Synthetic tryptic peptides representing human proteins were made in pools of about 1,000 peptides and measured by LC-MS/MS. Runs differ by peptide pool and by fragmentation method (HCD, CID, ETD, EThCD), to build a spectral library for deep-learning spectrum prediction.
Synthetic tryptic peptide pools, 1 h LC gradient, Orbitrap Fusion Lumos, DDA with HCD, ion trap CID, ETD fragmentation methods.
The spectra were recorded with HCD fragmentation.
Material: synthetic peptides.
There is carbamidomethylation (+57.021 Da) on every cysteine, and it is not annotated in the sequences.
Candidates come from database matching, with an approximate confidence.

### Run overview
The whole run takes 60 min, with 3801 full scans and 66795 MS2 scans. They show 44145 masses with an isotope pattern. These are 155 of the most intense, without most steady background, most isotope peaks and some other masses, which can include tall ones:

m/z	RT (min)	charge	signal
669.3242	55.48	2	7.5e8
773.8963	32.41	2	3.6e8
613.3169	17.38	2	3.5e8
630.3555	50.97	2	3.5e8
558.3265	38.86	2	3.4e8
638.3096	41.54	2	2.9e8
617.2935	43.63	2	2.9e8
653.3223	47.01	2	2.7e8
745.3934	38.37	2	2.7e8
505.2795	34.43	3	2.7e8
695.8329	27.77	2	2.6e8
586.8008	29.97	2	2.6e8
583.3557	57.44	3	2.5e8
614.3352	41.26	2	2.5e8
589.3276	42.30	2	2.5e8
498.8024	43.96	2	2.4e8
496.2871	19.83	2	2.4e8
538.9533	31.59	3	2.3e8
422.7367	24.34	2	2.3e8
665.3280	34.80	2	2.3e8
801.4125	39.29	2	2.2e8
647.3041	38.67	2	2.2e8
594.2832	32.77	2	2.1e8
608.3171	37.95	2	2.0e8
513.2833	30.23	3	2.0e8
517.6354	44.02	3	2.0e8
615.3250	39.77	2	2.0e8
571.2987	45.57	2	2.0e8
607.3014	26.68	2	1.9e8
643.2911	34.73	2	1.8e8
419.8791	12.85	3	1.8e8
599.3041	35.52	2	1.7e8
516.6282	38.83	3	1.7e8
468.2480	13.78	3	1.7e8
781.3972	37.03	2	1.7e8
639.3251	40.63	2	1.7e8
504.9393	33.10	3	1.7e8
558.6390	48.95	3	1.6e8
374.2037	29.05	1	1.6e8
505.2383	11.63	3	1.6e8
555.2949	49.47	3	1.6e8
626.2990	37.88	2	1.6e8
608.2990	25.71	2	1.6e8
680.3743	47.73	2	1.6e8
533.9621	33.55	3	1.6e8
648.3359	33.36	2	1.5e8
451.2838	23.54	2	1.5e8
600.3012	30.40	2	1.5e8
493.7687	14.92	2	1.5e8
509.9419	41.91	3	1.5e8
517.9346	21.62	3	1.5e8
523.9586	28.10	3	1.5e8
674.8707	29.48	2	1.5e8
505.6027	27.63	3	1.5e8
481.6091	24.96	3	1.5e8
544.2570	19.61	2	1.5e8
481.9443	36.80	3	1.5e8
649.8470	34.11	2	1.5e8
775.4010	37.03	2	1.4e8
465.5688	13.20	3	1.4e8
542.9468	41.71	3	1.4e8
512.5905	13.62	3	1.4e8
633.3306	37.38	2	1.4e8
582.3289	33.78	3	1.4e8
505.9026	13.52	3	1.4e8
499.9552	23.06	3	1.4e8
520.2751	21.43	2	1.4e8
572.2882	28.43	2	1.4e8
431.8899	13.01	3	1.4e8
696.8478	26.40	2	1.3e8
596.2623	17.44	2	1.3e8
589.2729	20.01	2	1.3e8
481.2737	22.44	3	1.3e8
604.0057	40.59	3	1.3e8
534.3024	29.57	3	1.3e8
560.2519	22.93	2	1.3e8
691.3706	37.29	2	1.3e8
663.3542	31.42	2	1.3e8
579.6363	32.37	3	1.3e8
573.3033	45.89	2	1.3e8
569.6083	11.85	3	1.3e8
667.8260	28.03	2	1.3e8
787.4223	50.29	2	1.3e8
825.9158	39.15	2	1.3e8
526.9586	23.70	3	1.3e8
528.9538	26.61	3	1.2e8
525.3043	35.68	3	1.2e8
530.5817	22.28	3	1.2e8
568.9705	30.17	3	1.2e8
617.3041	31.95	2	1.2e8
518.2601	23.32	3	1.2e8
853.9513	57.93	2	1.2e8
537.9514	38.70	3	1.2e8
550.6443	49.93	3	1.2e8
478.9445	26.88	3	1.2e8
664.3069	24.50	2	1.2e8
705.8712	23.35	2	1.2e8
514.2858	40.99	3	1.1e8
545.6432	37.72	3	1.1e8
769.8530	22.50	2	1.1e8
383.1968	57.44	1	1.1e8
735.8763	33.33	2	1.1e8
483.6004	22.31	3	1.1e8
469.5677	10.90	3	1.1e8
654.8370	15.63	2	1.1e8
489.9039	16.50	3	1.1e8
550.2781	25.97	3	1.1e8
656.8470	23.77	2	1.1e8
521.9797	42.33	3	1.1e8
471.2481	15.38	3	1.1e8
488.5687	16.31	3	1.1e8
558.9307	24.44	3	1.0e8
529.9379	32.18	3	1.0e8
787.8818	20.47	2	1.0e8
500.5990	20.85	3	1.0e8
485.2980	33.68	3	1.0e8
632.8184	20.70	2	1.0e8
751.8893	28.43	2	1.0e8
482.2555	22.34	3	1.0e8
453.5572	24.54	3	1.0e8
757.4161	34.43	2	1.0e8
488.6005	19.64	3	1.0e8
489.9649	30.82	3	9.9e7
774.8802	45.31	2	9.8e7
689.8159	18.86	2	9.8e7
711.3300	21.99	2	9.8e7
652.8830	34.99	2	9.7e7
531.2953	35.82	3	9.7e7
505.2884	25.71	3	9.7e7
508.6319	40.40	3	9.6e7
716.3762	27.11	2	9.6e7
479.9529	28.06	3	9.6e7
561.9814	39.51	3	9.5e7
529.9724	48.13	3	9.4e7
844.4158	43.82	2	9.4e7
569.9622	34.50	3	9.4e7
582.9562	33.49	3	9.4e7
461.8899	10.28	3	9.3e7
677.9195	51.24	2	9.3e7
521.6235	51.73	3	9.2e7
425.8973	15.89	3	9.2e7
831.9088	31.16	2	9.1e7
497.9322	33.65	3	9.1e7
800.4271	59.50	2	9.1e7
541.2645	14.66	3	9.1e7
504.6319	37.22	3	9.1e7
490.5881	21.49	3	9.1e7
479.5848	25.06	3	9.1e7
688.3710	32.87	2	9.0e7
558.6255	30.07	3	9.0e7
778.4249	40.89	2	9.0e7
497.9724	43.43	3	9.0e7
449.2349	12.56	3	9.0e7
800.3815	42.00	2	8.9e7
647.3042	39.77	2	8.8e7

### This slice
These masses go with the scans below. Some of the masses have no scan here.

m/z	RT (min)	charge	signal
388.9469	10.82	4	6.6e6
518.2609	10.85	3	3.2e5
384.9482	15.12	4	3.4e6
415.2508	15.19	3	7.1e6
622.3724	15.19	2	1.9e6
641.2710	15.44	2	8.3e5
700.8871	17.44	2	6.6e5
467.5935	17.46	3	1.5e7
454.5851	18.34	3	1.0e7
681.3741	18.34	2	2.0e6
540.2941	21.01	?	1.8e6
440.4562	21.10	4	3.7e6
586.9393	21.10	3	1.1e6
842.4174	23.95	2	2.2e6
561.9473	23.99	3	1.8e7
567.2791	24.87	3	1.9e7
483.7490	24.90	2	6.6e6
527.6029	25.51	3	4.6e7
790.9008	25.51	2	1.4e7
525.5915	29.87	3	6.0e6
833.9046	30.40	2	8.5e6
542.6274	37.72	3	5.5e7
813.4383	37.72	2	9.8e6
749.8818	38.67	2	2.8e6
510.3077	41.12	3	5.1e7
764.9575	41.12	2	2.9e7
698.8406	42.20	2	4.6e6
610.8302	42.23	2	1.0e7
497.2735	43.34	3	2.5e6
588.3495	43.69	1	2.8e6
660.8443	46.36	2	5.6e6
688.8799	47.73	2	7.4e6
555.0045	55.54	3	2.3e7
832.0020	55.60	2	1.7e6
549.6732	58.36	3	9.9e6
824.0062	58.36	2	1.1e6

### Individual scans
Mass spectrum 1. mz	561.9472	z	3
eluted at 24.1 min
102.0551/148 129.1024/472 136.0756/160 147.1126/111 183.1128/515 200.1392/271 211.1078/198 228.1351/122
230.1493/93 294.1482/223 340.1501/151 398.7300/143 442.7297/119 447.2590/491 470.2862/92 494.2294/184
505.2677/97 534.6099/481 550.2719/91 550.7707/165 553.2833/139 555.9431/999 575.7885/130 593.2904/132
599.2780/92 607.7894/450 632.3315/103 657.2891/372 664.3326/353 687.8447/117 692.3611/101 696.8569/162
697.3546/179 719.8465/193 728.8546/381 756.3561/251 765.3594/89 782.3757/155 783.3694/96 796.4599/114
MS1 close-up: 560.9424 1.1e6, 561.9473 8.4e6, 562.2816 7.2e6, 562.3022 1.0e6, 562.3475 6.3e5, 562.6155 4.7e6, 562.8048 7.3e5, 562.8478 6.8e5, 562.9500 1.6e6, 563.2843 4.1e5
Identified fragments:
147.1126  y1
294.1482  y2
494.2294  y4
657.2891  y5
756.3561  y6
442.7297  y7^2
550.7707  y9^2
607.7894  y10^2
664.3326  y11^2
728.8546  y12^2
228.1351  b2
129.1024  y1-H2O
230.1493  y2-CH4SO
593.2904  y5-CH4SO
692.3611  y6-CH4SO
575.7885  y10-CH4SO^2
599.2780  y10-NH3^2
632.3315  y11-CH4SO^2
696.8569  y12-CH4SO^2
719.8465  y12-H2O^2
211.1078  b2-NH3
340.1501  b3-NH3
782.3757  b7-H2O
505.2677  b9-H2O^2
200.1392  a2
555.9431  prec-H2O^3
102.0551  imm(E)
136.0756  imm(Y)
697.3546  y12-CH4SO^2+i
783.3694  b7-H2O+i
Ranking:
- QVELNSEKVYAEM(ox)K	almost certain, 99%

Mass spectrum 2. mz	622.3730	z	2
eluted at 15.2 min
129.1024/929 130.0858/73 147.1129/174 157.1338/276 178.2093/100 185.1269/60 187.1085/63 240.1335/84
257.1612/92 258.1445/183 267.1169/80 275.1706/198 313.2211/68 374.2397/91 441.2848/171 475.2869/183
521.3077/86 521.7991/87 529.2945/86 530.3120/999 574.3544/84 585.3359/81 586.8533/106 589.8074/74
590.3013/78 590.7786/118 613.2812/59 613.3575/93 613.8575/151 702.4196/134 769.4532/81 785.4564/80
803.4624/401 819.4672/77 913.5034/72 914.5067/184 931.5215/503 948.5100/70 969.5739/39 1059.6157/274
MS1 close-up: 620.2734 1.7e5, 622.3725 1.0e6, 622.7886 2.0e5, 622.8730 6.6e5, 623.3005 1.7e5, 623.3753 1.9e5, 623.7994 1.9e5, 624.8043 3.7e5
Identified fragments:
147.1129  y1
275.1706  y2
374.2397  y3
475.2869  y4
574.3544  y5
702.4196  y6
803.4624  y7
931.5215  y8
1059.6157  y9
530.3120  y9^2
586.8533  y10^2
185.1269  b2
313.2211  b3
441.2848  b4
769.4532  b7
969.5739  b9
129.1024  y1-H2O
130.0858  y1-NH3
257.1612  y2-H2O
258.1445  y2-NH3
785.4564  y7-H2O
913.5034  y8-H2O
521.3077  y9-H2O^2
521.7991  y9-NH3^2
157.1338  a2
613.8575  prec-NH3^2
Ranking:
- AIKQTQVTVQK	almost certain, 99%

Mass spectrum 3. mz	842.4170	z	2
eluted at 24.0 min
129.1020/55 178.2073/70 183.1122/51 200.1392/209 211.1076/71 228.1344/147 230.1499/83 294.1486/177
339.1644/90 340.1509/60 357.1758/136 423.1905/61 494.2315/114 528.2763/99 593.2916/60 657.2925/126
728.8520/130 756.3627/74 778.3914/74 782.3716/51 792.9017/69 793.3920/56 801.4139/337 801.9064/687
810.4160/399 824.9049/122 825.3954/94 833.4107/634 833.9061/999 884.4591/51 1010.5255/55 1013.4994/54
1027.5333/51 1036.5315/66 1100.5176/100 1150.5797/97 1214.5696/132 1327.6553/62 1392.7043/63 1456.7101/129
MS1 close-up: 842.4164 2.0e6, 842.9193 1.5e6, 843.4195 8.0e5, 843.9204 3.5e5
The same neutral mass as scan 1, at another charge and at about the same time. Recurring here: that scan's b2, y2, y4, y5, y6 and y12^2.
Identified fragments:
294.1486  y2
423.1905  y3
494.2315  y4
657.2925  y5
756.3627  y6
884.4591  y7
1013.4994  y8
1100.5176  y9
1214.5696  y10
1327.6553  y11
1456.7101  y12
728.8520  y12^2
778.3914  y13^2
228.1344  b2
357.1758  b3
1027.5333  b9
129.1020  y1-H2O
230.1499  y2-CH4SO
593.2916  y5-CH4SO
1036.5315  y9-CH4SO
1150.5797  y10-CH4SO
1392.7043  y12-CH4SO
211.1076  b2-NH3
339.1644  b3-H2O
340.1509  b3-NH3
782.3716  b7-H2O
1010.5255  b9-NH3
200.1392  a2
810.4160  prec-CH4SO^2
833.4107  prec-H2O^2
833.9061  prec-NH3^2
Ranking:
- QVELNSEKVYAEM(ox)K	almost certain, 99%

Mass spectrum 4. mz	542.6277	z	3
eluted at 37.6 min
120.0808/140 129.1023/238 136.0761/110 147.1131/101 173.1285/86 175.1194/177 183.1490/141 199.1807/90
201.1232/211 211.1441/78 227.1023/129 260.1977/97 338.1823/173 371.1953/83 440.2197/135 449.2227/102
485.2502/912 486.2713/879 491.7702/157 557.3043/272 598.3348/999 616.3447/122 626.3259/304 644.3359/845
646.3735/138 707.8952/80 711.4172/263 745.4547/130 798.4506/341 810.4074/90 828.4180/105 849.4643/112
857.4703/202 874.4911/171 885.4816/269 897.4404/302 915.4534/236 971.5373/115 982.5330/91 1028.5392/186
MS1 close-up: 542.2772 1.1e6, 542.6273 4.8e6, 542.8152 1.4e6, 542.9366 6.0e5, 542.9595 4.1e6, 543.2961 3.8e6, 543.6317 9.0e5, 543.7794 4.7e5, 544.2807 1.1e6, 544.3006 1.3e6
Identified fragments:
175.1194  y1
338.1823  y2
485.2502  y3
598.3348  y4
711.4172  y5
798.4506  y6
885.4816  y7
982.5330  y8
491.7702  y8^2
557.3043  b5
644.3359  b6
371.1953  b7^2
828.4180  b8
915.4534  b9
1028.5392  b10
626.3259  b6-H2O
810.4074  b8-H2O
897.4404  b9-H2O
449.2227  b9-H2O^2
616.3447  a6
173.1285  int(SL-CO)
201.1232  int(SL)
120.0808  imm(F)
136.0761  imm(Y)
Ranking:
- LRASESPSSLIFYR	almost certain, 99%

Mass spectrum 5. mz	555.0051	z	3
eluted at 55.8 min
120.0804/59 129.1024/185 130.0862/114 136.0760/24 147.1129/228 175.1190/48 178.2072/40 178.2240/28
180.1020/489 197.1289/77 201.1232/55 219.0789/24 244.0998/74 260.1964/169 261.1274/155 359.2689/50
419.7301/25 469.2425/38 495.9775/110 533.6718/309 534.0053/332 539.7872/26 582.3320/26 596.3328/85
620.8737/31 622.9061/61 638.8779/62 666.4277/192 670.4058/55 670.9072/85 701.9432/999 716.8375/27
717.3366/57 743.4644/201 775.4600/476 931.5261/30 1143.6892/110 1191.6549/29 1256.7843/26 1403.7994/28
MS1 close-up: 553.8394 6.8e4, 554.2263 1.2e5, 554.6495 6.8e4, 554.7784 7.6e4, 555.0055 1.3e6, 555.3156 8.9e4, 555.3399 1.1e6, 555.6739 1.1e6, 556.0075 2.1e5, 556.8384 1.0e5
Identified fragments:
147.1129  y1
260.1964  y2
359.2689  y3
622.9061  y10^2
666.4277  y11^2
701.9432  y12^2
775.4600  y13^2
261.1274  b2
1191.6549  b10
596.3328  b10^2
1403.7994  b12
129.1024  y1-H2O
130.0862  y1-NH3
743.4644  y13-CH4SO^2
197.1289  b2-CH4SO
582.3320  b6-CH4SO
533.6718  prec-CH4SO^3
201.1232  int(SL)
219.0789  int(M(ox)A)
136.0760  imm(Y)
534.0053  prec-CH4SO^3+i
Ranking:
- IM(ox)ASLNLLRYLVIK	almost certain, 99%

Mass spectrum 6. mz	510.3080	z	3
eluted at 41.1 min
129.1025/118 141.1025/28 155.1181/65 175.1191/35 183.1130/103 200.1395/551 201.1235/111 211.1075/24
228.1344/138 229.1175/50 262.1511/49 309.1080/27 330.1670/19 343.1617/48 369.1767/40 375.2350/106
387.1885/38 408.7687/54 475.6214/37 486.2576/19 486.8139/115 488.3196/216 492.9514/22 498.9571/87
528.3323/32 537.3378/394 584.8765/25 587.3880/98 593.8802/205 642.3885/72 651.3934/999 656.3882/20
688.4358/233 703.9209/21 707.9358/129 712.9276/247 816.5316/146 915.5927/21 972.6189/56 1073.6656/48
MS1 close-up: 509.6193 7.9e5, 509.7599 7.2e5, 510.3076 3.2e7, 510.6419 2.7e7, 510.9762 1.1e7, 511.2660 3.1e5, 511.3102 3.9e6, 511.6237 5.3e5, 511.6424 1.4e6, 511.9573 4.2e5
Identified fragments:
175.1191  y1
262.1511  y2
375.2350  y3
488.3196  y4
587.3880  y5
688.4358  y6
816.5316  y7
408.7687  y7^2
915.5927  y8
972.6189  y9
486.8139  y9^2
1073.6656  y10
537.3378  y10^2
593.8802  y11^2
651.3934  y12^2
707.9358  y13^2
228.1344  b2
343.1617  b3
528.3323  y10-H2O^2
584.8765  y11-H2O^2
642.3885  y12-H2O^2
211.1075  b2-NH3
200.1395  a2
183.1130  int(TV-H2O)
201.1235  int(TV)
229.1175  int(LD)
330.1670  int(DIT)
387.1885  int(DITG)
Ranking:
- NLDITGVKTVLISR	almost certain, 99%

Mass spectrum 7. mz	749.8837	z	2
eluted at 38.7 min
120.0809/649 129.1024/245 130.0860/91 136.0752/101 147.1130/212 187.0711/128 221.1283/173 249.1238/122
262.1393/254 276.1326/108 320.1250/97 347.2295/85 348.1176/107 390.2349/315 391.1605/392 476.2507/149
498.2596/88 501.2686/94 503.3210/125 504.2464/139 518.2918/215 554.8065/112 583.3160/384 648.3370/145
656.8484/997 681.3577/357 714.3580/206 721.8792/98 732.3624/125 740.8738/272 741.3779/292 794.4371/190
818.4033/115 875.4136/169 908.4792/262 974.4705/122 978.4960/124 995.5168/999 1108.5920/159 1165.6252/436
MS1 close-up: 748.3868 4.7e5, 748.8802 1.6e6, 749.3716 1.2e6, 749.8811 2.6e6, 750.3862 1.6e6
Identified fragments:
147.1130  y1
262.1393  y2
390.2349  y3
518.2918  y4
681.3577  y5
794.4371  y6
908.4792  y7
995.5168  y8
498.2596  y8^2
1108.5920  y9
554.8065  y9^2
1165.6252  y10
583.3160  y10^2
656.8484  y11^2
714.3580  y12^2
187.0711  b2
391.1605  b4
504.2464  b5
818.4033  b8
129.1024  y1-H2O
130.0860  y1-NH3
501.2686  y4-NH3
978.4960  y8-NH3
648.3370  y11-NH3^2
476.2507  a5
740.8738  prec-H2O^2
741.3779  prec-NH3^2
320.1250  int(DFG)
120.0809  imm(F)
136.0752  imm(Y)
Ranking:
- ADFGLSNLYQKDK	almost certain, 99%

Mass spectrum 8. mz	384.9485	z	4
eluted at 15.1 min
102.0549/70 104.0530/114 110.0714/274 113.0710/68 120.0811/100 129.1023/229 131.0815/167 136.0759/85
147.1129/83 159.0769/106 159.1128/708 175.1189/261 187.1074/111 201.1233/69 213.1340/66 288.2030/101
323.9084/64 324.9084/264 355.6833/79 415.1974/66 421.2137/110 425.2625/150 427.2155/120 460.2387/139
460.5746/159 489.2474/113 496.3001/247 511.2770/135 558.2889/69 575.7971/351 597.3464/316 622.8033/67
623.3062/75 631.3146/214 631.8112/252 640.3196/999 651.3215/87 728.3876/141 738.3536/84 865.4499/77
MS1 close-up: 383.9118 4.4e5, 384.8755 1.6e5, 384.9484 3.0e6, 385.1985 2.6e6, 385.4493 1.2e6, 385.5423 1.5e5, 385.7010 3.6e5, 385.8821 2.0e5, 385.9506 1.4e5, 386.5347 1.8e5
Identified fragments:
175.1189  y1
288.2030  y2
425.2625  y3
213.1340  y3^2
496.3001  y4
597.3464  y5
728.3876  y6
865.4499  y7
511.2770  y8^2
575.7971  y9^2
640.3196  y10^2
427.2155  y10^3
460.2387  y11^3
489.2474  y12^3
159.0769  b2
631.3146  y10-H2O^2
631.8112  y10-NH3^2
131.0815  a2
159.1128  int(SV-CO)
187.1074  int(SV)
415.1974  int(EER)
102.0549  imm(E)
104.0530  imm(M)
110.0714  imm(H)
460.5746  y11^3+i
Ranking:
- ASVEERHMTAHIR	almost certain, 99%

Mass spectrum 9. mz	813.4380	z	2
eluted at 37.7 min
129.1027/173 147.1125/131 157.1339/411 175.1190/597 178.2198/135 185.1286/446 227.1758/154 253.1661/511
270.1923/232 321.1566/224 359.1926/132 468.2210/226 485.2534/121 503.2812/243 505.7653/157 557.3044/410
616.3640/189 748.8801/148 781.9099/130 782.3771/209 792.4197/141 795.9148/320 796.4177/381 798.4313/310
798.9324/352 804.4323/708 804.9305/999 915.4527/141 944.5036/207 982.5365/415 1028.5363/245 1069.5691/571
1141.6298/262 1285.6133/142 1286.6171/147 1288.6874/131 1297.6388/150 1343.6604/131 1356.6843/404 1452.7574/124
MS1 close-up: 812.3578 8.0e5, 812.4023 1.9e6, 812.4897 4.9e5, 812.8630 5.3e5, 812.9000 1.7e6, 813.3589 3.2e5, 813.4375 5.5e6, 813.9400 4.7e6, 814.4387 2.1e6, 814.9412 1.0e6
The same neutral mass as scan 4, in a different charge state and at about the same time. Shared peaks include that scan's b5, b9, b10, y1, y3 and y8.
Identified fragments:
175.1190  y1
485.2534  y3
982.5365  y8
1069.5691  y9
1356.6843  y12
270.1923  b2
557.3044  b5
915.4527  b9
1028.5363  b10
1141.6298  b11
1288.6874  b12
321.1566  y2-NH3
468.2210  y3-NH3
253.1661  b2-NH3
505.7653  b10-H2O^2
804.4323  prec-H2O^2
804.9305  prec-NH3^2
227.1758  int(LI)
Ranking:
- LRASESPSSLIFYR	almost certain, 99%

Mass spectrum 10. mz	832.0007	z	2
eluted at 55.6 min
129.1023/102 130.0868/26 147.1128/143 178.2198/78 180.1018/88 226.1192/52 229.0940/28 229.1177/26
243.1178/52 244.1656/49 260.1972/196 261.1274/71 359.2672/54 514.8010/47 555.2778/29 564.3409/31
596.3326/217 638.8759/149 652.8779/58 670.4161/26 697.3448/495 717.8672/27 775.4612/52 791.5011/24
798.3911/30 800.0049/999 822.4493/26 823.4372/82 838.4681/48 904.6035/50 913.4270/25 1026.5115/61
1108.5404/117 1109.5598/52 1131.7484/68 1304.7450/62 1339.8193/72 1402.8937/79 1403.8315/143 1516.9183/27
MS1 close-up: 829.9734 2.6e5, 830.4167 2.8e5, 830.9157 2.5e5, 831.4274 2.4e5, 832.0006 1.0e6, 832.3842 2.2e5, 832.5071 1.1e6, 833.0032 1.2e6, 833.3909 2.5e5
The same neutral mass as scan 5, at another charge and at about the same time. Shared peaks include that scan's b2, b10^2, y1, y2, y3 and y13^2.
Identified fragments:
147.1128  y1
260.1972  y2
359.2672  y3
904.6035  y7
1131.7484  y9
1402.8937  y12
775.4612  y13^2
261.1274  b2
514.8010  b9^2
596.3326  b10^2
1304.7450  b11
652.8779  b11^2
1403.8315  b12
1516.9183  b13
129.1023  y1-H2O
130.0868  y1-NH3
243.1178  b2-H2O
1339.8193  b12-CH4SO
800.0049  prec-CH4SO^2
Ranking:
- IM(ox)ASLNLLRYLVIK	almost certain, 99%

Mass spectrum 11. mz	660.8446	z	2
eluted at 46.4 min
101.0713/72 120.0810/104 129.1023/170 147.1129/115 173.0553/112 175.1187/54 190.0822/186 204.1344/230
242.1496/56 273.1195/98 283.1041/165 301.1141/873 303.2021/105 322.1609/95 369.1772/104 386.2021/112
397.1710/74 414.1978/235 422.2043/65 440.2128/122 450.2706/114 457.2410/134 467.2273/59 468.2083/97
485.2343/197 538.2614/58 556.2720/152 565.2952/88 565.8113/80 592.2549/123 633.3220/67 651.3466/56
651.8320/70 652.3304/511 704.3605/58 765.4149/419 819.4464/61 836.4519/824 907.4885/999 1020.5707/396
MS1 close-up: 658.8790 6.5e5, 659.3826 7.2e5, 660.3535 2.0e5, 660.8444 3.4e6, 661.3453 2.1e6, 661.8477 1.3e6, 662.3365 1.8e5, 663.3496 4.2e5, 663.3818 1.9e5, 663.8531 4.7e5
Identified fragments:
147.1129  y1
204.1344  y2
303.2021  y3
450.2706  y4
565.2952  y5
652.3304  y6
765.4149  y7
836.4519  y8
907.4885  y9
1020.5707  y10
173.0553  b2
301.1141  b3
414.1978  b4
485.2343  b5
556.2720  b6
129.1023  y1-H2O
565.8113  y11-H2O^2
283.1041  b3-H2O
397.1710  b4-NH3
467.2273  b5-H2O
468.2083  b5-NH3
538.2614  b6-H2O
651.3466  b7-H2O
273.1195  a3
386.2021  a4
457.2410  a5
651.8320  prec-H2O^2
242.1496  int(QL)
101.0713  imm(Q)
120.0810  imm(F)
Ranking:
- N(deam)GQLAAISDFVGK	almost certain, 98%

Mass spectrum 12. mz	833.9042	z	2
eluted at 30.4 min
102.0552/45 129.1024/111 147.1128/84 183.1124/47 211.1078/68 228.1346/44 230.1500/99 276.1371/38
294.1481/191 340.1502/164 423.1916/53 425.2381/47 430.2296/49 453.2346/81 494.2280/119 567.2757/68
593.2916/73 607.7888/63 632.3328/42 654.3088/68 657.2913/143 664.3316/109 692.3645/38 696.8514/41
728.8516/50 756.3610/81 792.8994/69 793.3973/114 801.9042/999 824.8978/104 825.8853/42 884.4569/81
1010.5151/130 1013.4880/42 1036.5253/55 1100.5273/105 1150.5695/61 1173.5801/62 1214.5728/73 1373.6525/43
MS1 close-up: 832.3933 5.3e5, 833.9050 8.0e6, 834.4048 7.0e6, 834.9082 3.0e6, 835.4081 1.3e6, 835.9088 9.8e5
Relative to scan 3, the neutral mass is about 17.03 Da lighter. The peaks in common include that scan's y4, y5, y6, y7, y8, y9, y10 and y12^2. Shifted by that mass: scan 3's b2 to 211.1078, b3 to 340.1502, b9 to 1010.5151.
Identified fragments:
147.1128  y1
294.1481  y2
423.1916  y3
494.2280  y4
657.2913  y5
756.3610  y6
884.4569  y7
1013.4880  y8
1100.5273  y9
1214.5728  y10
607.7888  y10^2
664.3316  y11^2
728.8516  y12^2
211.1078  b2
340.1502  b3
453.2346  b4
567.2757  b5
654.3088  b6
1010.5151  b9
1173.5801  b10
1373.6525  b12
129.1024  y1-H2O
230.1500  y2-CH4SO
276.1371  y2-H2O
430.2296  y4-CH4SO
593.2916  y5-CH4SO
692.3645  y6-CH4SO
1036.5253  y9-CH4SO
1150.5695  y10-CH4SO
632.3328  y11-CH4SO^2
696.8514  y12-CH4SO^2
183.1124  a2
425.2381  a4
801.9042  prec-CH4SO^2
824.8978  prec-H2O^2
228.1346  int(LN)
102.0552  imm(E)
Ranking:
- (pyro)-QVELNSEKVYAEM(ox)K	almost certain, 99%

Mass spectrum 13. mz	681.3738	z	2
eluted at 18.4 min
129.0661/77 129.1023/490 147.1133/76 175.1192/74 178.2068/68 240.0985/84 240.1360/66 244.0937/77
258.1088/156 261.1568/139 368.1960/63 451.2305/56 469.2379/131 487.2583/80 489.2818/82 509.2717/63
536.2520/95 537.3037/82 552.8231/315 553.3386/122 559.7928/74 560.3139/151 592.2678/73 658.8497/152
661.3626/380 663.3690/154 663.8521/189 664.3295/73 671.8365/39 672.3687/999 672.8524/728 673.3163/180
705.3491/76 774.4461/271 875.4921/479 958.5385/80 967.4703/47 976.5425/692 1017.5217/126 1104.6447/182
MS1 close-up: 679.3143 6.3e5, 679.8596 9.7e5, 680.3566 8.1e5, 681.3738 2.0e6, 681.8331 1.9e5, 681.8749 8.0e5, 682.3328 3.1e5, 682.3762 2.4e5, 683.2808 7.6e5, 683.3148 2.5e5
Identified fragments:
175.1192  y1
489.2818  y5
560.3139  y6
661.3626  y7
774.4461  y8
875.4921  y9
976.5425  y10
1104.6447  y11
552.8231  y11^2
258.1088  b2
487.2583  b4
958.5385  y10-H2O
240.0985  b2-H2O
368.1960  b3-H2O
469.2379  b4-H2O
672.3687  prec-H2O^2
672.8524  prec-NH3^2
129.0661  int(AG)
Ranking:
- EQKTTLTASAGVR	almost certain, 99%

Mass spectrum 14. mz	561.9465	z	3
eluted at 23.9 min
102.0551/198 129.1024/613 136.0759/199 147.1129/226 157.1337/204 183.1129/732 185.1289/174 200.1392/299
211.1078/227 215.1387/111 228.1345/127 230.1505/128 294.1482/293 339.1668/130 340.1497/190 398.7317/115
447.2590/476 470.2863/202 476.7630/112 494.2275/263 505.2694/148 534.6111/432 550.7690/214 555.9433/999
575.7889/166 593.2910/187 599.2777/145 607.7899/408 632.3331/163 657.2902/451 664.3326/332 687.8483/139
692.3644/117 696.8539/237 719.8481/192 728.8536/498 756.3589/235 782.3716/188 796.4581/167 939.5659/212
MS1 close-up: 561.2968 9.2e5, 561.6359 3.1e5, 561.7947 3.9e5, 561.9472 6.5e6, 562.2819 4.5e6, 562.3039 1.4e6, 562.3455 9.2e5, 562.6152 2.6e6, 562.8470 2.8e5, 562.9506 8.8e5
Same neutral mass as scan 3, at another charge and at about the same time. The peaks in common include that scan's b2, y2, y4, y5, y6 and y12^2.
Identified fragments:
147.1129  y1
294.1482  y2
494.2275  y4
657.2902  y5
756.3589  y6
550.7690  y9^2
607.7899  y10^2
664.3326  y11^2
728.8536  y12^2
228.1345  b2
129.1024  y1-H2O
230.1505  y2-CH4SO
593.2910  y5-CH4SO
692.3644  y6-CH4SO
575.7889  y10-CH4SO^2
599.2777  y10-NH3^2
632.3331  y11-CH4SO^2
696.8539  y12-CH4SO^2
719.8481  y12-H2O^2
211.1078  b2-NH3
339.1668  b3-H2O
340.1497  b3-NH3
782.3716  b7-H2O
505.2694  b9-H2O^2
200.1392  a2
555.9433  prec-H2O^3
102.0551  imm(E)
136.0759  imm(Y)
Ranking:
- QVELNSEKVYAEM(ox)K	almost certain, 99%

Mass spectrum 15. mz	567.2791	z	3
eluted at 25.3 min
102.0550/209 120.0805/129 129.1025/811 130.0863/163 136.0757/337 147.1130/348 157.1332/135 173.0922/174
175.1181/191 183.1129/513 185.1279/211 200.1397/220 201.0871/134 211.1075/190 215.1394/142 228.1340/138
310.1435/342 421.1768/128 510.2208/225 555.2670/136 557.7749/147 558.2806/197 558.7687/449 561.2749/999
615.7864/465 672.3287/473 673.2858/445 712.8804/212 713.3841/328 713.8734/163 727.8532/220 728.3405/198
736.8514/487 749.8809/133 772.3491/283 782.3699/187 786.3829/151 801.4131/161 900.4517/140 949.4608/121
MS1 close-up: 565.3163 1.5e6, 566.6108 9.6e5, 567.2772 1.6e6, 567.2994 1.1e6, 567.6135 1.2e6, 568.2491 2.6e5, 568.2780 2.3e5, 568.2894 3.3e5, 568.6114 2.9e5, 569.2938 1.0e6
Against scan 1, this peptide measures about 16.00 Da heavier. Recurring here: that scan's b2 and y1. Moved by the same mass, divided by the ion's charge: that scan's y2 to 310.1435, y4 to 510.2208, y5 to 673.2858, y6 to 772.3491, y9^2 to 558.7687.
Identified fragments:
147.1130  y1
310.1435  y2
510.2208  y4
673.2858  y5
772.3491  y6
900.4517  y7
558.7687  y9^2
615.7864  y10^2
672.3287  y11^2
736.8514  y12^2
786.3829  y13^2
228.1340  b2
129.1025  y1-H2O
130.0863  y1-NH3
421.1768  y3-H2O
727.8532  y12-H2O^2
728.3405  y12-NH3^2
211.1075  b2-NH3
782.3699  b7-H2O
200.1397  a2
561.2749  prec-H2O^3
173.0922  int(AE-CO)
201.0871  int(AE)
102.0550  imm(E)
136.0757  imm(Y)
Ranking:
- QVELNSEKVYAEM(diox)K	highly likely, 90%

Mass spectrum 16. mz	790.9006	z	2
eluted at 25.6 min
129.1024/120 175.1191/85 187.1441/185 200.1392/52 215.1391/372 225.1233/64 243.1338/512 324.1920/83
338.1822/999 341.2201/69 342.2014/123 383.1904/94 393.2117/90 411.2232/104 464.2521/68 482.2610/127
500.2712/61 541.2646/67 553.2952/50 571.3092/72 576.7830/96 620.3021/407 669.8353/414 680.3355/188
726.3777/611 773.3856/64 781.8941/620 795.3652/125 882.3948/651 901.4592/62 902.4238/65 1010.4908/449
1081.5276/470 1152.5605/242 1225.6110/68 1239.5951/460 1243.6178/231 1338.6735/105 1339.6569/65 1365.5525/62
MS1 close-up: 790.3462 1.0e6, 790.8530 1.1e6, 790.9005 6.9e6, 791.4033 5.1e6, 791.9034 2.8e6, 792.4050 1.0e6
Identified fragments:
175.1191  y1
338.1822  y2
680.3355  y5
795.3652  y6
882.3948  y7
1010.4908  y8
1081.5276  y9
541.2646  y9^2
1152.5605  y10
576.7830  y10^2
1239.5951  y11
620.3021  y11^2
1338.6735  y12
669.8353  y12^2
726.3777  y13^2
243.1338  b2
342.2014  b3
500.2712  b5
571.3092  b6
901.4592  b9
1243.6178  b12
225.1233  b2-H2O
324.1920  b3-H2O
411.2232  b4-H2O
482.2610  b5-H2O
553.2952  b6-H2O
1225.6110  b12-H2O
215.1391  a2
781.8941  prec-H2O^2
200.1392  int(AK)
1339.6569  y12+i
Ranking:
- ELVSAAKSDNLDYR	almost certain, 99%

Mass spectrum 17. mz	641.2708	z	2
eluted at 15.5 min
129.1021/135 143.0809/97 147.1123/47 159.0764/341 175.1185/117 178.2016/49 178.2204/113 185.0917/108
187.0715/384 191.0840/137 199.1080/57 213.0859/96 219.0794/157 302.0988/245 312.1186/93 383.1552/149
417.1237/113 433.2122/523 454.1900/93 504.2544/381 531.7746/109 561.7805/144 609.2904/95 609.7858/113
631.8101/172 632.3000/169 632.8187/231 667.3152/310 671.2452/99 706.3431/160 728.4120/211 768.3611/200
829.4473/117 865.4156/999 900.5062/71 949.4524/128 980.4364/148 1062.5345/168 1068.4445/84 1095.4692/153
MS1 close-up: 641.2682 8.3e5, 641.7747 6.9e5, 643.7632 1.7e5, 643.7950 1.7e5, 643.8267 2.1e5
Identified fragments:
175.1185  y1
504.2544  y5
667.3152  y6
768.3611  y7
865.4156  y8
433.2122  y8^2
980.4364  y9
1095.4692  y10
187.0715  b2
302.0988  b3
417.1237  b4
159.0764  a2
185.0917  int(DP-CO)
199.1080  int(PT)
213.0859  int(DP)
Ranking:
- DADDPTYGNSAR	almost certain, 99%

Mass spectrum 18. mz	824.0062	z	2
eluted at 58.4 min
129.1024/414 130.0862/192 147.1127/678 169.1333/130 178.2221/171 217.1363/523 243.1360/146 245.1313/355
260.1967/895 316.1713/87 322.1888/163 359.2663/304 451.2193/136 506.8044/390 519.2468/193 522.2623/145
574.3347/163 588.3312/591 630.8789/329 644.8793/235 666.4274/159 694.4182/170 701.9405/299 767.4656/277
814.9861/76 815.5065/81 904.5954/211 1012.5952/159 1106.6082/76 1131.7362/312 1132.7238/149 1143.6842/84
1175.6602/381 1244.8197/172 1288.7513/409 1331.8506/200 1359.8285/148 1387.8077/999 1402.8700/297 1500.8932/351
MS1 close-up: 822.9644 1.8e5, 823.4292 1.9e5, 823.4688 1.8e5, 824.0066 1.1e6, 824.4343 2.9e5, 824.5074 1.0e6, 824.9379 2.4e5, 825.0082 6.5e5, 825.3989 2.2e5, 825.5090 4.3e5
Against scan 10, the neutral mass is about 15.99 Da lighter. The peaks in common include that scan's y1, y2, y3, y7, y9 and y12. Moved by the same mass, divided by the ion's charge: that scan's b2 to 245.1313, b9^2 to 506.8044, b10^2 to 588.3312, b11 to 1288.7513, b11^2 to 644.8793.
Identified fragments:
147.1127  y1
260.1967  y2
359.2663  y3
904.5954  y7
1131.7362  y9
1244.8197  y10
1331.8506  y11
666.4274  y11^2
1402.8700  y12
701.9405  y12^2
767.4656  y13^2
245.1313  b2
316.1713  b3
1012.5952  b9
506.8044  b9^2
1175.6602  b10
588.3312  b10^2
1288.7513  b11
644.8793  b11^2
1387.8077  b12
694.4182  b12^2
1500.8932  b13
129.1024  y1-H2O
130.0862  y1-NH3
217.1363  a2
1359.8285  a12
814.9861  prec-H2O^2
815.5065  prec-NH3^2
1132.7238  y9+i
Ranking:
- IMASLNLLRYLVIK	almost certain, 98%

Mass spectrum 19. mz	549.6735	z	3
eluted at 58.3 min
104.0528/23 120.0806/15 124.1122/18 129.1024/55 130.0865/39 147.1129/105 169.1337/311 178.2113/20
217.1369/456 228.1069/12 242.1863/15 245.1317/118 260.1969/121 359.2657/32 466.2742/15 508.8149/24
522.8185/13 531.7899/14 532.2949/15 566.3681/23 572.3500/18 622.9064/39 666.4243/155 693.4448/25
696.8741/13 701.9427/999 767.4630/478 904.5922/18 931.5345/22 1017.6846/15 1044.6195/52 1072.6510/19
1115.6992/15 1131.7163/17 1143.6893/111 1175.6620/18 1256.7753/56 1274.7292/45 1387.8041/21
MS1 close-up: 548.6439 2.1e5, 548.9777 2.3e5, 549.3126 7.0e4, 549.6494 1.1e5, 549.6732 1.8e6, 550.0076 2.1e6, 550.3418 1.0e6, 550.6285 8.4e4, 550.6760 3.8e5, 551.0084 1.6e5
Same neutral mass as scan 18, in a different charge state and at about the same time. The peaks in common include that scan's y1, y2, y3, y7, y9, y11^2, y12^2 and y13^2.
Identified fragments:
147.1129  y1
260.1969  y2
359.2657  y3
904.5922  y7
1017.6846  y8
1131.7163  y9
566.3681  y9^2
622.9064  y10^2
666.4243  y11^2
701.9427  y12^2
767.4630  y13^2
245.1317  b2
1175.6620  b10
1387.8041  b12
129.1024  y1-H2O
130.0865  y1-NH3
242.1863  y2-H2O
217.1369  a2
104.0528  imm(M)
Ranking:
- IMASLNLLRYLVIK	almost certain, 99%

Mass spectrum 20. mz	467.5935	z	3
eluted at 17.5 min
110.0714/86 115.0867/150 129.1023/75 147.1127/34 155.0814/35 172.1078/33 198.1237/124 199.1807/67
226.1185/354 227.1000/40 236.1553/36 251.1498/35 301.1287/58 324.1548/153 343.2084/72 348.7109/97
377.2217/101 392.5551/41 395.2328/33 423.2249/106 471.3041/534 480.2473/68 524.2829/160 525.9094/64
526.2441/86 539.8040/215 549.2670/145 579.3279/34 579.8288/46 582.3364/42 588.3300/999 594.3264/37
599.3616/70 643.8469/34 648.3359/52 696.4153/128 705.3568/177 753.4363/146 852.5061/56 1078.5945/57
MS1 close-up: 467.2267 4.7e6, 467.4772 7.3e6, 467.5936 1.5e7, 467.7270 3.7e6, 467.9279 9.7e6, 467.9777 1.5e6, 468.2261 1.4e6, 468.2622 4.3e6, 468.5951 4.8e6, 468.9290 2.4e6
Identified fragments:
147.1127  y1
471.3041  y4
236.1553  y4^2
599.3616  y5
696.4153  y6
348.7109  y6^2
753.4363  y7
377.2217  y7^2
852.5061  y8
1078.5945  y10
539.8040  y10^2
588.3300  y11^2
392.5551  y11^3
226.1185  b2
549.2670  b5
648.3359  b6
705.3568  b7
129.1023  y1-H2O
582.3364  y5-NH3
579.3279  y11-H2O^2
643.8469  y12-NH3^2
198.1237  a2
155.0814  int(GP)
227.1000  int(PE)
324.1548  int(PPE)
423.2249  int(PPEV)
480.2473  int(PPEVG)
579.8288  y11-H2O^2+i
Ranking:
- PQPPEVGPQPARK	almost certain, 99%

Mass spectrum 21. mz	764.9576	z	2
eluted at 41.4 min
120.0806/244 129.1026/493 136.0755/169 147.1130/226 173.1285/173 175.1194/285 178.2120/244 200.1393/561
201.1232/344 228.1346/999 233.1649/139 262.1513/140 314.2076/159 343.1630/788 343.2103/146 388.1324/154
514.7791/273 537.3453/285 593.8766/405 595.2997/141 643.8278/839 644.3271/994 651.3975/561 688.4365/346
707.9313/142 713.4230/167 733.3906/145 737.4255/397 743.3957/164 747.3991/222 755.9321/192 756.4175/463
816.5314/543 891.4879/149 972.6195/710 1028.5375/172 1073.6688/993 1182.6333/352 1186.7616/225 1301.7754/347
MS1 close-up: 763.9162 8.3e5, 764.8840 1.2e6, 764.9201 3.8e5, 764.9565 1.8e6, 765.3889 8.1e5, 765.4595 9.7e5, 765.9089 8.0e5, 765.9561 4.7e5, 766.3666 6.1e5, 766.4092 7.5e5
Same neutral mass as scan 6, in a different charge state and at about the same time. Recurring here: that scan's y6, y7, y9, y10, y10^2, y11^2, y12^2 and y13^2.
Identified fragments:
175.1194  y1
262.1513  y2
688.4365  y6
816.5314  y7
972.6195  y9
1073.6688  y10
537.3453  y10^2
1186.7616  y11
593.8766  y11^2
1301.7754  y12
651.3975  y12^2
707.9313  y13^2
228.1346  b2
343.1630  b3
200.1393  a2
173.1285  int(TV-CO)
201.1232  int(TV)
314.2076  int(TVL)
Ranking:
- NLDITGVKTVLISR	almost certain, 99%

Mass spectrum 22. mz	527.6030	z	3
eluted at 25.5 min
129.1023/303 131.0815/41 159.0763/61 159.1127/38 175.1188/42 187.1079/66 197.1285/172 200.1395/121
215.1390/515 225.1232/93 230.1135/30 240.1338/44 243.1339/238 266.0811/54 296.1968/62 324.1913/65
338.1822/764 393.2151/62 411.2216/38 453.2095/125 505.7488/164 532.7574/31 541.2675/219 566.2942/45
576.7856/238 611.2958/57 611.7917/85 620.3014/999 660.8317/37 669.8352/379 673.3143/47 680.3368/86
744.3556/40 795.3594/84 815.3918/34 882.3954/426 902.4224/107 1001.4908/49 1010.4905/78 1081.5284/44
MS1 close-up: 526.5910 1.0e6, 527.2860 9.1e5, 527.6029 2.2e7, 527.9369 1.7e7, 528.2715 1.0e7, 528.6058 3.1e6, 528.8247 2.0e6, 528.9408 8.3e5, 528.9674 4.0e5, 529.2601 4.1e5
Same neutral mass as scan 16, in a different charge state and at about the same time. The peaks in common include that scan's y6, y7, y8, y9, y9^2, y10^2, y11^2 and y12^2.
Identified fragments:
175.1188  y1
338.1822  y2
453.2095  y3
566.2942  y4
680.3368  y5
795.3594  y6
882.3954  y7
1010.4905  y8
505.7488  y8^2
1081.5284  y9
541.2675  y9^2
576.7856  y10^2
620.3014  y11^2
669.8352  y12^2
243.1339  b2
532.7574  y9-NH3^2
611.2958  y11-H2O^2
611.7917  y11-NH3^2
660.8317  y12-H2O^2
225.1232  b2-H2O
324.1913  b3-H2O
411.2216  b4-H2O
215.1390  a2
131.0815  int(SA-CO)
159.0763  int(SA)
159.1127  int(VS-CO)
187.1079  int(VS)
200.1395  int(AK)
230.1135  int(SAA)
Ranking:
- ELVSAAKSDNLDYR	almost certain, 99%

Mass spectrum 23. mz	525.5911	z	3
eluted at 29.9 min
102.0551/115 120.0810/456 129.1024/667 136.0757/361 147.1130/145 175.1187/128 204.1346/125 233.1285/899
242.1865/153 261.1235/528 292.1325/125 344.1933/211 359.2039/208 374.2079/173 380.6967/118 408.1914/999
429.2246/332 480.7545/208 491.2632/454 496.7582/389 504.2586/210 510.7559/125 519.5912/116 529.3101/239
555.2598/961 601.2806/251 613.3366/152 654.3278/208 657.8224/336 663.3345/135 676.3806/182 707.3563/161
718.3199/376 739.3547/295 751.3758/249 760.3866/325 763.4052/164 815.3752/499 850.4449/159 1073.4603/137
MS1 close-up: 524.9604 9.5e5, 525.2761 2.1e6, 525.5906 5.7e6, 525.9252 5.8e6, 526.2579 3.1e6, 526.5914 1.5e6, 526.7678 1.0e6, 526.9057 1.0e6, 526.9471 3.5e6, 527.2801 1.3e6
Identified fragments:
147.1130  y1
204.1346  y2
408.1914  y4
555.2598  y5
718.3199  y6
815.3752  y7
1073.4603  y9
601.2806  y10^2
657.8224  y11^2
739.3547  y12^2
261.1235  b2
374.2079  b3
760.3866  b6
380.6967  b6^2
429.2246  b7^2
510.7559  b8^2
129.1024  y1-H2O
344.1933  y4-CH4SO
491.2632  y5-CH4SO
654.3278  y6-CH4SO
751.3758  y7-CH4SO
707.3563  y12-CH4SO^2
613.3366  b5-H2O
233.1285  a2
504.2586  prec-CH4SO^3
519.5912  prec-H2O^3
242.1865  int(LK)
102.0551  imm(E)
120.0810  imm(F)
136.0757  imm(Y)
Ranking:
- PYLKEEPYFGM(ox)GK	almost certain, 99%

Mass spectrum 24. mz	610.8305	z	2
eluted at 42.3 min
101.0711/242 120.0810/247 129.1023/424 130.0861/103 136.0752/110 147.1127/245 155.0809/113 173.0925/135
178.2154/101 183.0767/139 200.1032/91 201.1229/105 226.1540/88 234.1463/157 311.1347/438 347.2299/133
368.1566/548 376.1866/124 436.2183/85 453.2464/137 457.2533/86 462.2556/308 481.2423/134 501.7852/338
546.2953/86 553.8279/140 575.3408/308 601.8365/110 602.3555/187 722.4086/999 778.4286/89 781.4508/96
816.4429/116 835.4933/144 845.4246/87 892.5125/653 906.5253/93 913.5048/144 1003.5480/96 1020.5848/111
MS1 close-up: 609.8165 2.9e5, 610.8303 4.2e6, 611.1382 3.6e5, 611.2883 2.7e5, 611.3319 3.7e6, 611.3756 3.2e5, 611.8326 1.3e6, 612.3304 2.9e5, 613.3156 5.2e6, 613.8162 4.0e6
Identified fragments:
147.1127  y1
234.1463  y2
347.2299  y3
462.2556  y4
575.3408  y5
722.4086  y6
835.4933  y7
892.5125  y8
1020.5848  y9
129.1023  y1-H2O
130.0861  y1-NH3
1003.5480  y9-NH3
501.7852  y9-H2O^2
183.0767  b2-H2O
311.1347  b3-H2O
368.1566  b4-H2O
481.2423  b5-H2O
173.0925  a2
200.1032  int(AQ)
201.1229  int(LS)
376.1866  int(FID)
101.0711  imm(Q)
120.0810  imm(F)
Ranking:
- EAQGIFIDLSK	almost certain, 99%

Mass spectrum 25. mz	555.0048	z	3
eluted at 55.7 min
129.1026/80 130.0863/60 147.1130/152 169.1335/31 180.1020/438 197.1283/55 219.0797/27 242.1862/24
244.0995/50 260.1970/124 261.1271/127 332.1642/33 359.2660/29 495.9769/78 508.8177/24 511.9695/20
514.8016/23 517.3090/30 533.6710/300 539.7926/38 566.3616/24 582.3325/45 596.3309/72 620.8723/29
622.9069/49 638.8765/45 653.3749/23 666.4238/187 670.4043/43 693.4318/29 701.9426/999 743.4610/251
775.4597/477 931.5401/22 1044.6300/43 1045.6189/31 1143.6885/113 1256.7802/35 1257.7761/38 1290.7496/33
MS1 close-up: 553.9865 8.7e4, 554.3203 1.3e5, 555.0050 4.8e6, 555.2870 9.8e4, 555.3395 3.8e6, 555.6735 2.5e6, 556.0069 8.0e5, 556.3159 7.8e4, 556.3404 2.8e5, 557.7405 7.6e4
The same precursor as scan 5 and at about the same time. Shared peaks include scan 5's b10^2, y1, y2, y3, y10^2, y11^2, y12^2 and y13^2.
Identified fragments:
147.1130  y1
260.1970  y2
359.2660  y3
566.3616  y9^2
622.9069  y10^2
666.4238  y11^2
701.9426  y12^2
775.4597  y13^2
517.3090  y13^3
261.1271  b2
332.1642  b3
514.8016  b9^2
596.3309  b10^2
129.1026  y1-H2O
130.0863  y1-NH3
242.1862  y2-H2O
693.4318  y12-NH3^2
743.4610  y13-CH4SO^2
197.1283  b2-CH4SO
582.3325  b6-CH4SO
533.6710  prec-CH4SO^3
219.0797  int(M(ox)A)
Ranking:
- IM(ox)ASLNLLRYLVIK	almost certain, 99%

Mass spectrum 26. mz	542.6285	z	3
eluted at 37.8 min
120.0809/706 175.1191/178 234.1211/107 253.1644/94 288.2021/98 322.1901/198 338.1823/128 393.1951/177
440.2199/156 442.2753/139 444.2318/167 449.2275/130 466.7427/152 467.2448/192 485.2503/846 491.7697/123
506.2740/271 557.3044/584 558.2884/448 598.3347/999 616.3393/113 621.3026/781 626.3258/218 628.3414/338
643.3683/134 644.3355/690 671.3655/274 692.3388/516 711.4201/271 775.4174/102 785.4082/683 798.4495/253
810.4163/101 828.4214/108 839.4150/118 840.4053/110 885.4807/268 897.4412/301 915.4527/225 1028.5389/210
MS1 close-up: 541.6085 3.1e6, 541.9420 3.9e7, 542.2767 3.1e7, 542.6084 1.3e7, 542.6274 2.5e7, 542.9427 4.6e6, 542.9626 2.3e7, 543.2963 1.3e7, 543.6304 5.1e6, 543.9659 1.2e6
Same neutral mass as scan 9, in a different charge state and at about the same time. The peaks in common include that scan's b5, b9, b10, y1 and y3.
Identified fragments:
175.1191  y1
338.1823  y2
485.2503  y3
598.3347  y4
711.4201  y5
798.4495  y6
885.4807  y7
491.7697  y8^2
557.3044  b5
644.3355  b6
828.4214  b8
915.4527  b9
1028.5389  b10
467.2448  y3-H2O
253.1644  b2-NH3
626.3258  b6-H2O
810.4163  b8-H2O
897.4412  b9-H2O
449.2275  b9-H2O^2
616.3393  a6
120.0809  imm(F)
Ranking:
- LRASESPSSLIFYR	almost certain, 99%
Probably mixed in: LRACGLNFADLM(ox)AR, charge 3, m/z 541.94; its peaks: y3 393.1951, y4 506.2740, b5 558.2884, y5 621.3026, b6 671.3655, y6 692.3388, b7 785.4082, y7 839.4150

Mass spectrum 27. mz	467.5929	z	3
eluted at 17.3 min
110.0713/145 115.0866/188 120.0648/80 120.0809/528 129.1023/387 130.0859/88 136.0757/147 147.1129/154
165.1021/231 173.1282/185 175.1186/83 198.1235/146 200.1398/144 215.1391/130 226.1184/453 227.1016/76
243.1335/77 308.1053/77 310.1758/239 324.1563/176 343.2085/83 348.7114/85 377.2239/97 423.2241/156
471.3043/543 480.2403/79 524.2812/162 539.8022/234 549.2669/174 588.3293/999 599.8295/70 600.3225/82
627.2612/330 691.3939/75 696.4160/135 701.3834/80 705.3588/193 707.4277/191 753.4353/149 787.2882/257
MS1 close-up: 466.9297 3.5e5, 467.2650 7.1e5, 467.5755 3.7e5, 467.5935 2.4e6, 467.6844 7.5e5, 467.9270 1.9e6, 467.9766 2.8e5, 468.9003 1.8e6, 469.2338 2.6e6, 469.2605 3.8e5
The same precursor as scan 20 and at about the same time. Recurring here: scan 20's y1, y4, y6, y6^2, y7, y7^2, y10^2 and y11^2.
Identified fragments:
147.1129  y1
471.3043  y4
696.4160  y6
348.7114  y6^2
753.4353  y7
377.2239  y7^2
539.8022  y10^2
588.3293  y11^2
226.1184  b2
549.2669  b5
705.3588  b7
129.1023  y1-H2O
130.0859  y1-NH3
198.1235  a2
227.1016  int(PE)
324.1563  int(PPE)
423.2241  int(PPEV)
480.2403  int(PPEVG)
Ranking:
- PQPPEVGPQPARK	almost certain, 99%

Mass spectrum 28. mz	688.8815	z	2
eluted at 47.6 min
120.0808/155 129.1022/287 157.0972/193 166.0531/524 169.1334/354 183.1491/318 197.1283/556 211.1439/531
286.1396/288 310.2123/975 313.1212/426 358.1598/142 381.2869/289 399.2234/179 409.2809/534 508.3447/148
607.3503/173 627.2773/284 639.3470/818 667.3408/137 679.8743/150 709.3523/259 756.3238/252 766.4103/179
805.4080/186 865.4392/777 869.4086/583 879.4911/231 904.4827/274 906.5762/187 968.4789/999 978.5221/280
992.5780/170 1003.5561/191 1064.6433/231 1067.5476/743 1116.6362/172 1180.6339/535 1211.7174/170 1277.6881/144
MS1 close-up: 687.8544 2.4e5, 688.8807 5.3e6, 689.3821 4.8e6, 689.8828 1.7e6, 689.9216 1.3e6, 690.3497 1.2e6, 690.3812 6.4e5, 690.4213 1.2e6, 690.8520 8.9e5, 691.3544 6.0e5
Identified fragments:
166.0531  y1
313.1212  y2
869.4086  y7
968.4789  y8
1067.5476  y9
1180.6339  y10
1277.6881  y11
639.3470  y11^2
197.1283  b2
310.2123  b3
409.2809  b4
508.3447  b5
906.5762  b8
1064.6433  b10
1211.7174  b11
805.4080  y7-CH4SO
904.4827  y8-CH4SO
1003.5561  y9-CH4SO
1116.6362  y10-CH4SO
607.3503  y11-CH4SO^2
169.1334  a2
381.2869  a4
679.8743  prec-H2O^2
183.1491  int(PL-CO)
211.1439  int(PL)
120.0808  imm(F)
Ranking:
- VPLVVRLEGTFM(ox)	highly likely, 90%
- VPLVVLREGTFM(ox)	less likely, 5%
The order of two neighbouring residues is in doubt.

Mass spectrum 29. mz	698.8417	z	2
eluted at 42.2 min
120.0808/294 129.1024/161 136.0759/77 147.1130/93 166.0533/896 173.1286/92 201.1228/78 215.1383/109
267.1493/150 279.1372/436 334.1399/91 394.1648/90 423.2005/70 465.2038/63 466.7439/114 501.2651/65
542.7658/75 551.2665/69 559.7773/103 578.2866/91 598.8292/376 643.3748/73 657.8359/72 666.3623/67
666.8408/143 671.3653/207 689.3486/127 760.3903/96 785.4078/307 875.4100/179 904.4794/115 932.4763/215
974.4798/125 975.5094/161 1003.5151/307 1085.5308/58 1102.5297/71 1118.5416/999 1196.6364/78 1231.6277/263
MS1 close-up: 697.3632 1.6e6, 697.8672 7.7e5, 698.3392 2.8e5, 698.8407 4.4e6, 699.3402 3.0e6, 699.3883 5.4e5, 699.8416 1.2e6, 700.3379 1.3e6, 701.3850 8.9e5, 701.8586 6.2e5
Identified fragments:
166.0533  y1
279.1372  y2
394.1648  y3
465.2038  y4
501.2651  b4
671.3653  b6
785.4078  b7
932.4763  b8
466.7439  b8^2
1003.5151  b9
1118.5416  b10
559.7773  b10^2
1231.6277  b11
215.1383  y2-CH4SO
551.2665  b10-NH3^2
643.3748  a6
904.4794  a8
975.5094  a9
666.8408  prec-CH4SO^2
334.1399  int(FAD)
120.0808  imm(F)
Ranking:
- LRACGLNFADLM(ox)	almost certain, 99%

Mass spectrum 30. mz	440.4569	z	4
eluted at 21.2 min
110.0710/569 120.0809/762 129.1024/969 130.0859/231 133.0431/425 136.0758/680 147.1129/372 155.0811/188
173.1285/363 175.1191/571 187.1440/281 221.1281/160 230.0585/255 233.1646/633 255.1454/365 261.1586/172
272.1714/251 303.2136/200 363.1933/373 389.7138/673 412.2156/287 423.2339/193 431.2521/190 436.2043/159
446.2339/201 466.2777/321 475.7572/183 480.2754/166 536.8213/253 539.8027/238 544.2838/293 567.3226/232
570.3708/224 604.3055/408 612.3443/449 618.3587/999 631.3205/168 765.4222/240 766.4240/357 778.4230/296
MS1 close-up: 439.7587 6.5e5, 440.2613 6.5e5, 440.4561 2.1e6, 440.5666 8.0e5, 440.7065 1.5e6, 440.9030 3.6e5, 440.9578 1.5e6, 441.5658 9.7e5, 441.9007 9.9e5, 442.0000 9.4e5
Identified fragments:
175.1191  y1
303.2136  y2
466.2777  y3
567.3226  y4
778.4230  y6
389.7138  y6^2
475.7572  y8^2
544.2838  y9^2
363.1933  y9^3
412.2156  y10^3
133.0431  a1
436.2043  prec-NH3^4
604.3055  int(PNTYK)
110.0710  imm(H)
120.0809  imm(F)
136.0758  imm(Y)
Ranking:
- CNYSFHATPNTYKR	almost certain, 99%

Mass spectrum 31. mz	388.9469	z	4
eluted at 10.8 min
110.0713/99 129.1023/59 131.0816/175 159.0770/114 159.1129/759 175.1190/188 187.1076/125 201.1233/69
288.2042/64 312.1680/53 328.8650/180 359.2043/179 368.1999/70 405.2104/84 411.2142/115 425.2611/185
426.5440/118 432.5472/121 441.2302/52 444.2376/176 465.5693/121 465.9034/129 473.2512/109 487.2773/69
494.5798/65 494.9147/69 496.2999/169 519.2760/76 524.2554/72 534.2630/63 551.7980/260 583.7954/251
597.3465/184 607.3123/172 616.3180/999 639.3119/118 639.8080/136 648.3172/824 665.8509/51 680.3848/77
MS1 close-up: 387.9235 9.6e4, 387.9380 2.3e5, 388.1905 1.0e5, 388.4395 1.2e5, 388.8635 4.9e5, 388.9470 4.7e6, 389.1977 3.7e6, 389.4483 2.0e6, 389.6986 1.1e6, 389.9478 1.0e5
Against scan 8, the neutral mass is about 15.99 Da heavier. Recurring here: scan 8's b2, y1, y2, y3, y4 and y5. Shifted by that mass, divided by the ion's charge: that scan's y8^2 to 519.2760, y9^2 to 583.7954, y10^2 to 648.3172, y10^3 to 432.5472, y11^3 to 465.5693.
Identified fragments:
175.1190  y1
288.2042  y2
425.2611  y3
496.2999  y4
597.3465  y5
441.2302  y7^2
519.2760  y8^2
583.7954  y9^2
648.3172  y10^2
432.5472  y10^3
465.5693  y11^3
494.5798  y12^3
159.0770  b2
680.3848  y6-CH4SO
487.2773  y8-CH4SO^2
551.7980  y9-CH4SO^2
616.3180  y10-CH4SO^2
639.3119  y10-H2O^2
639.8080  y10-NH3^2
131.0816  a2
159.1129  int(SV-CO)
187.1076  int(SV)
110.0713  imm(H)
465.9034  y11^3+i
494.9147  y12^3+i
Ranking:
- ASVEERHM(ox)TAHIR	almost certain, 98%

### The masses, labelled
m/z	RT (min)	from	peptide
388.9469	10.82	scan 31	ASVEERHM(ox)TAHIR
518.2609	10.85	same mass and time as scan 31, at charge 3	ASVEERHM(ox)TAHIR
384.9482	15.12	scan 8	ASVEERHMTAHIR
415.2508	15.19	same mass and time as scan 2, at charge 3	AIKQTQVTVQK
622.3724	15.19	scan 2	AIKQTQVTVQK
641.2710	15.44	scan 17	DADDPTYGNSAR
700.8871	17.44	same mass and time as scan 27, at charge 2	PQPPEVGPQPARK
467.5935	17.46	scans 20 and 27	PQPPEVGPQPARK
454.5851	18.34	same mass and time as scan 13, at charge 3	EQKTTLTASAGVR
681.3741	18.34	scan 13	EQKTTLTASAGVR
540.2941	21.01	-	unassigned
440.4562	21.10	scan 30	CNYSFHATPNTYKR
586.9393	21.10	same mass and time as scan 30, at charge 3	CNYSFHATPNTYKR
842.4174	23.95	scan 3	QVELNSEKVYAEM(ox)K
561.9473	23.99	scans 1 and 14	QVELNSEKVYAEM(ox)K
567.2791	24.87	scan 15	QVELNSEKVYAEM(diox)K
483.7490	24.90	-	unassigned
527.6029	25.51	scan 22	ELVSAAKSDNLDYR
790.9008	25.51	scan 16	ELVSAAKSDNLDYR
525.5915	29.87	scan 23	PYLKEEPYFGM(ox)GK
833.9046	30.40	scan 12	(pyro)-QVELNSEKVYAEM(ox)K
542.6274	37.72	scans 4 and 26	LRASESPSSLIFYR
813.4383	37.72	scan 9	LRASESPSSLIFYR
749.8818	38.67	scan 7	ADFGLSNLYQKDK
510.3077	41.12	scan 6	NLDITGVKTVLISR
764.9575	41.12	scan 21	NLDITGVKTVLISR
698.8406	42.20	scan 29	LRACGLNFADLM(ox)
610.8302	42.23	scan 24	EAQGIFIDLSK
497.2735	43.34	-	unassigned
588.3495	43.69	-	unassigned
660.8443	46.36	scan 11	N(deam)GQLAAISDFVGK
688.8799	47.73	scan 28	VPLVVRLEGTFM(ox)
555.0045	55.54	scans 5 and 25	IM(ox)ASLNLLRYLVIK
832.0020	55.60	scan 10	IM(ox)ASLNLLRYLVIK
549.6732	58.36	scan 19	IMASLNLLRYLVIK
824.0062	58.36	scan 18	IMASLNLLRYLVIK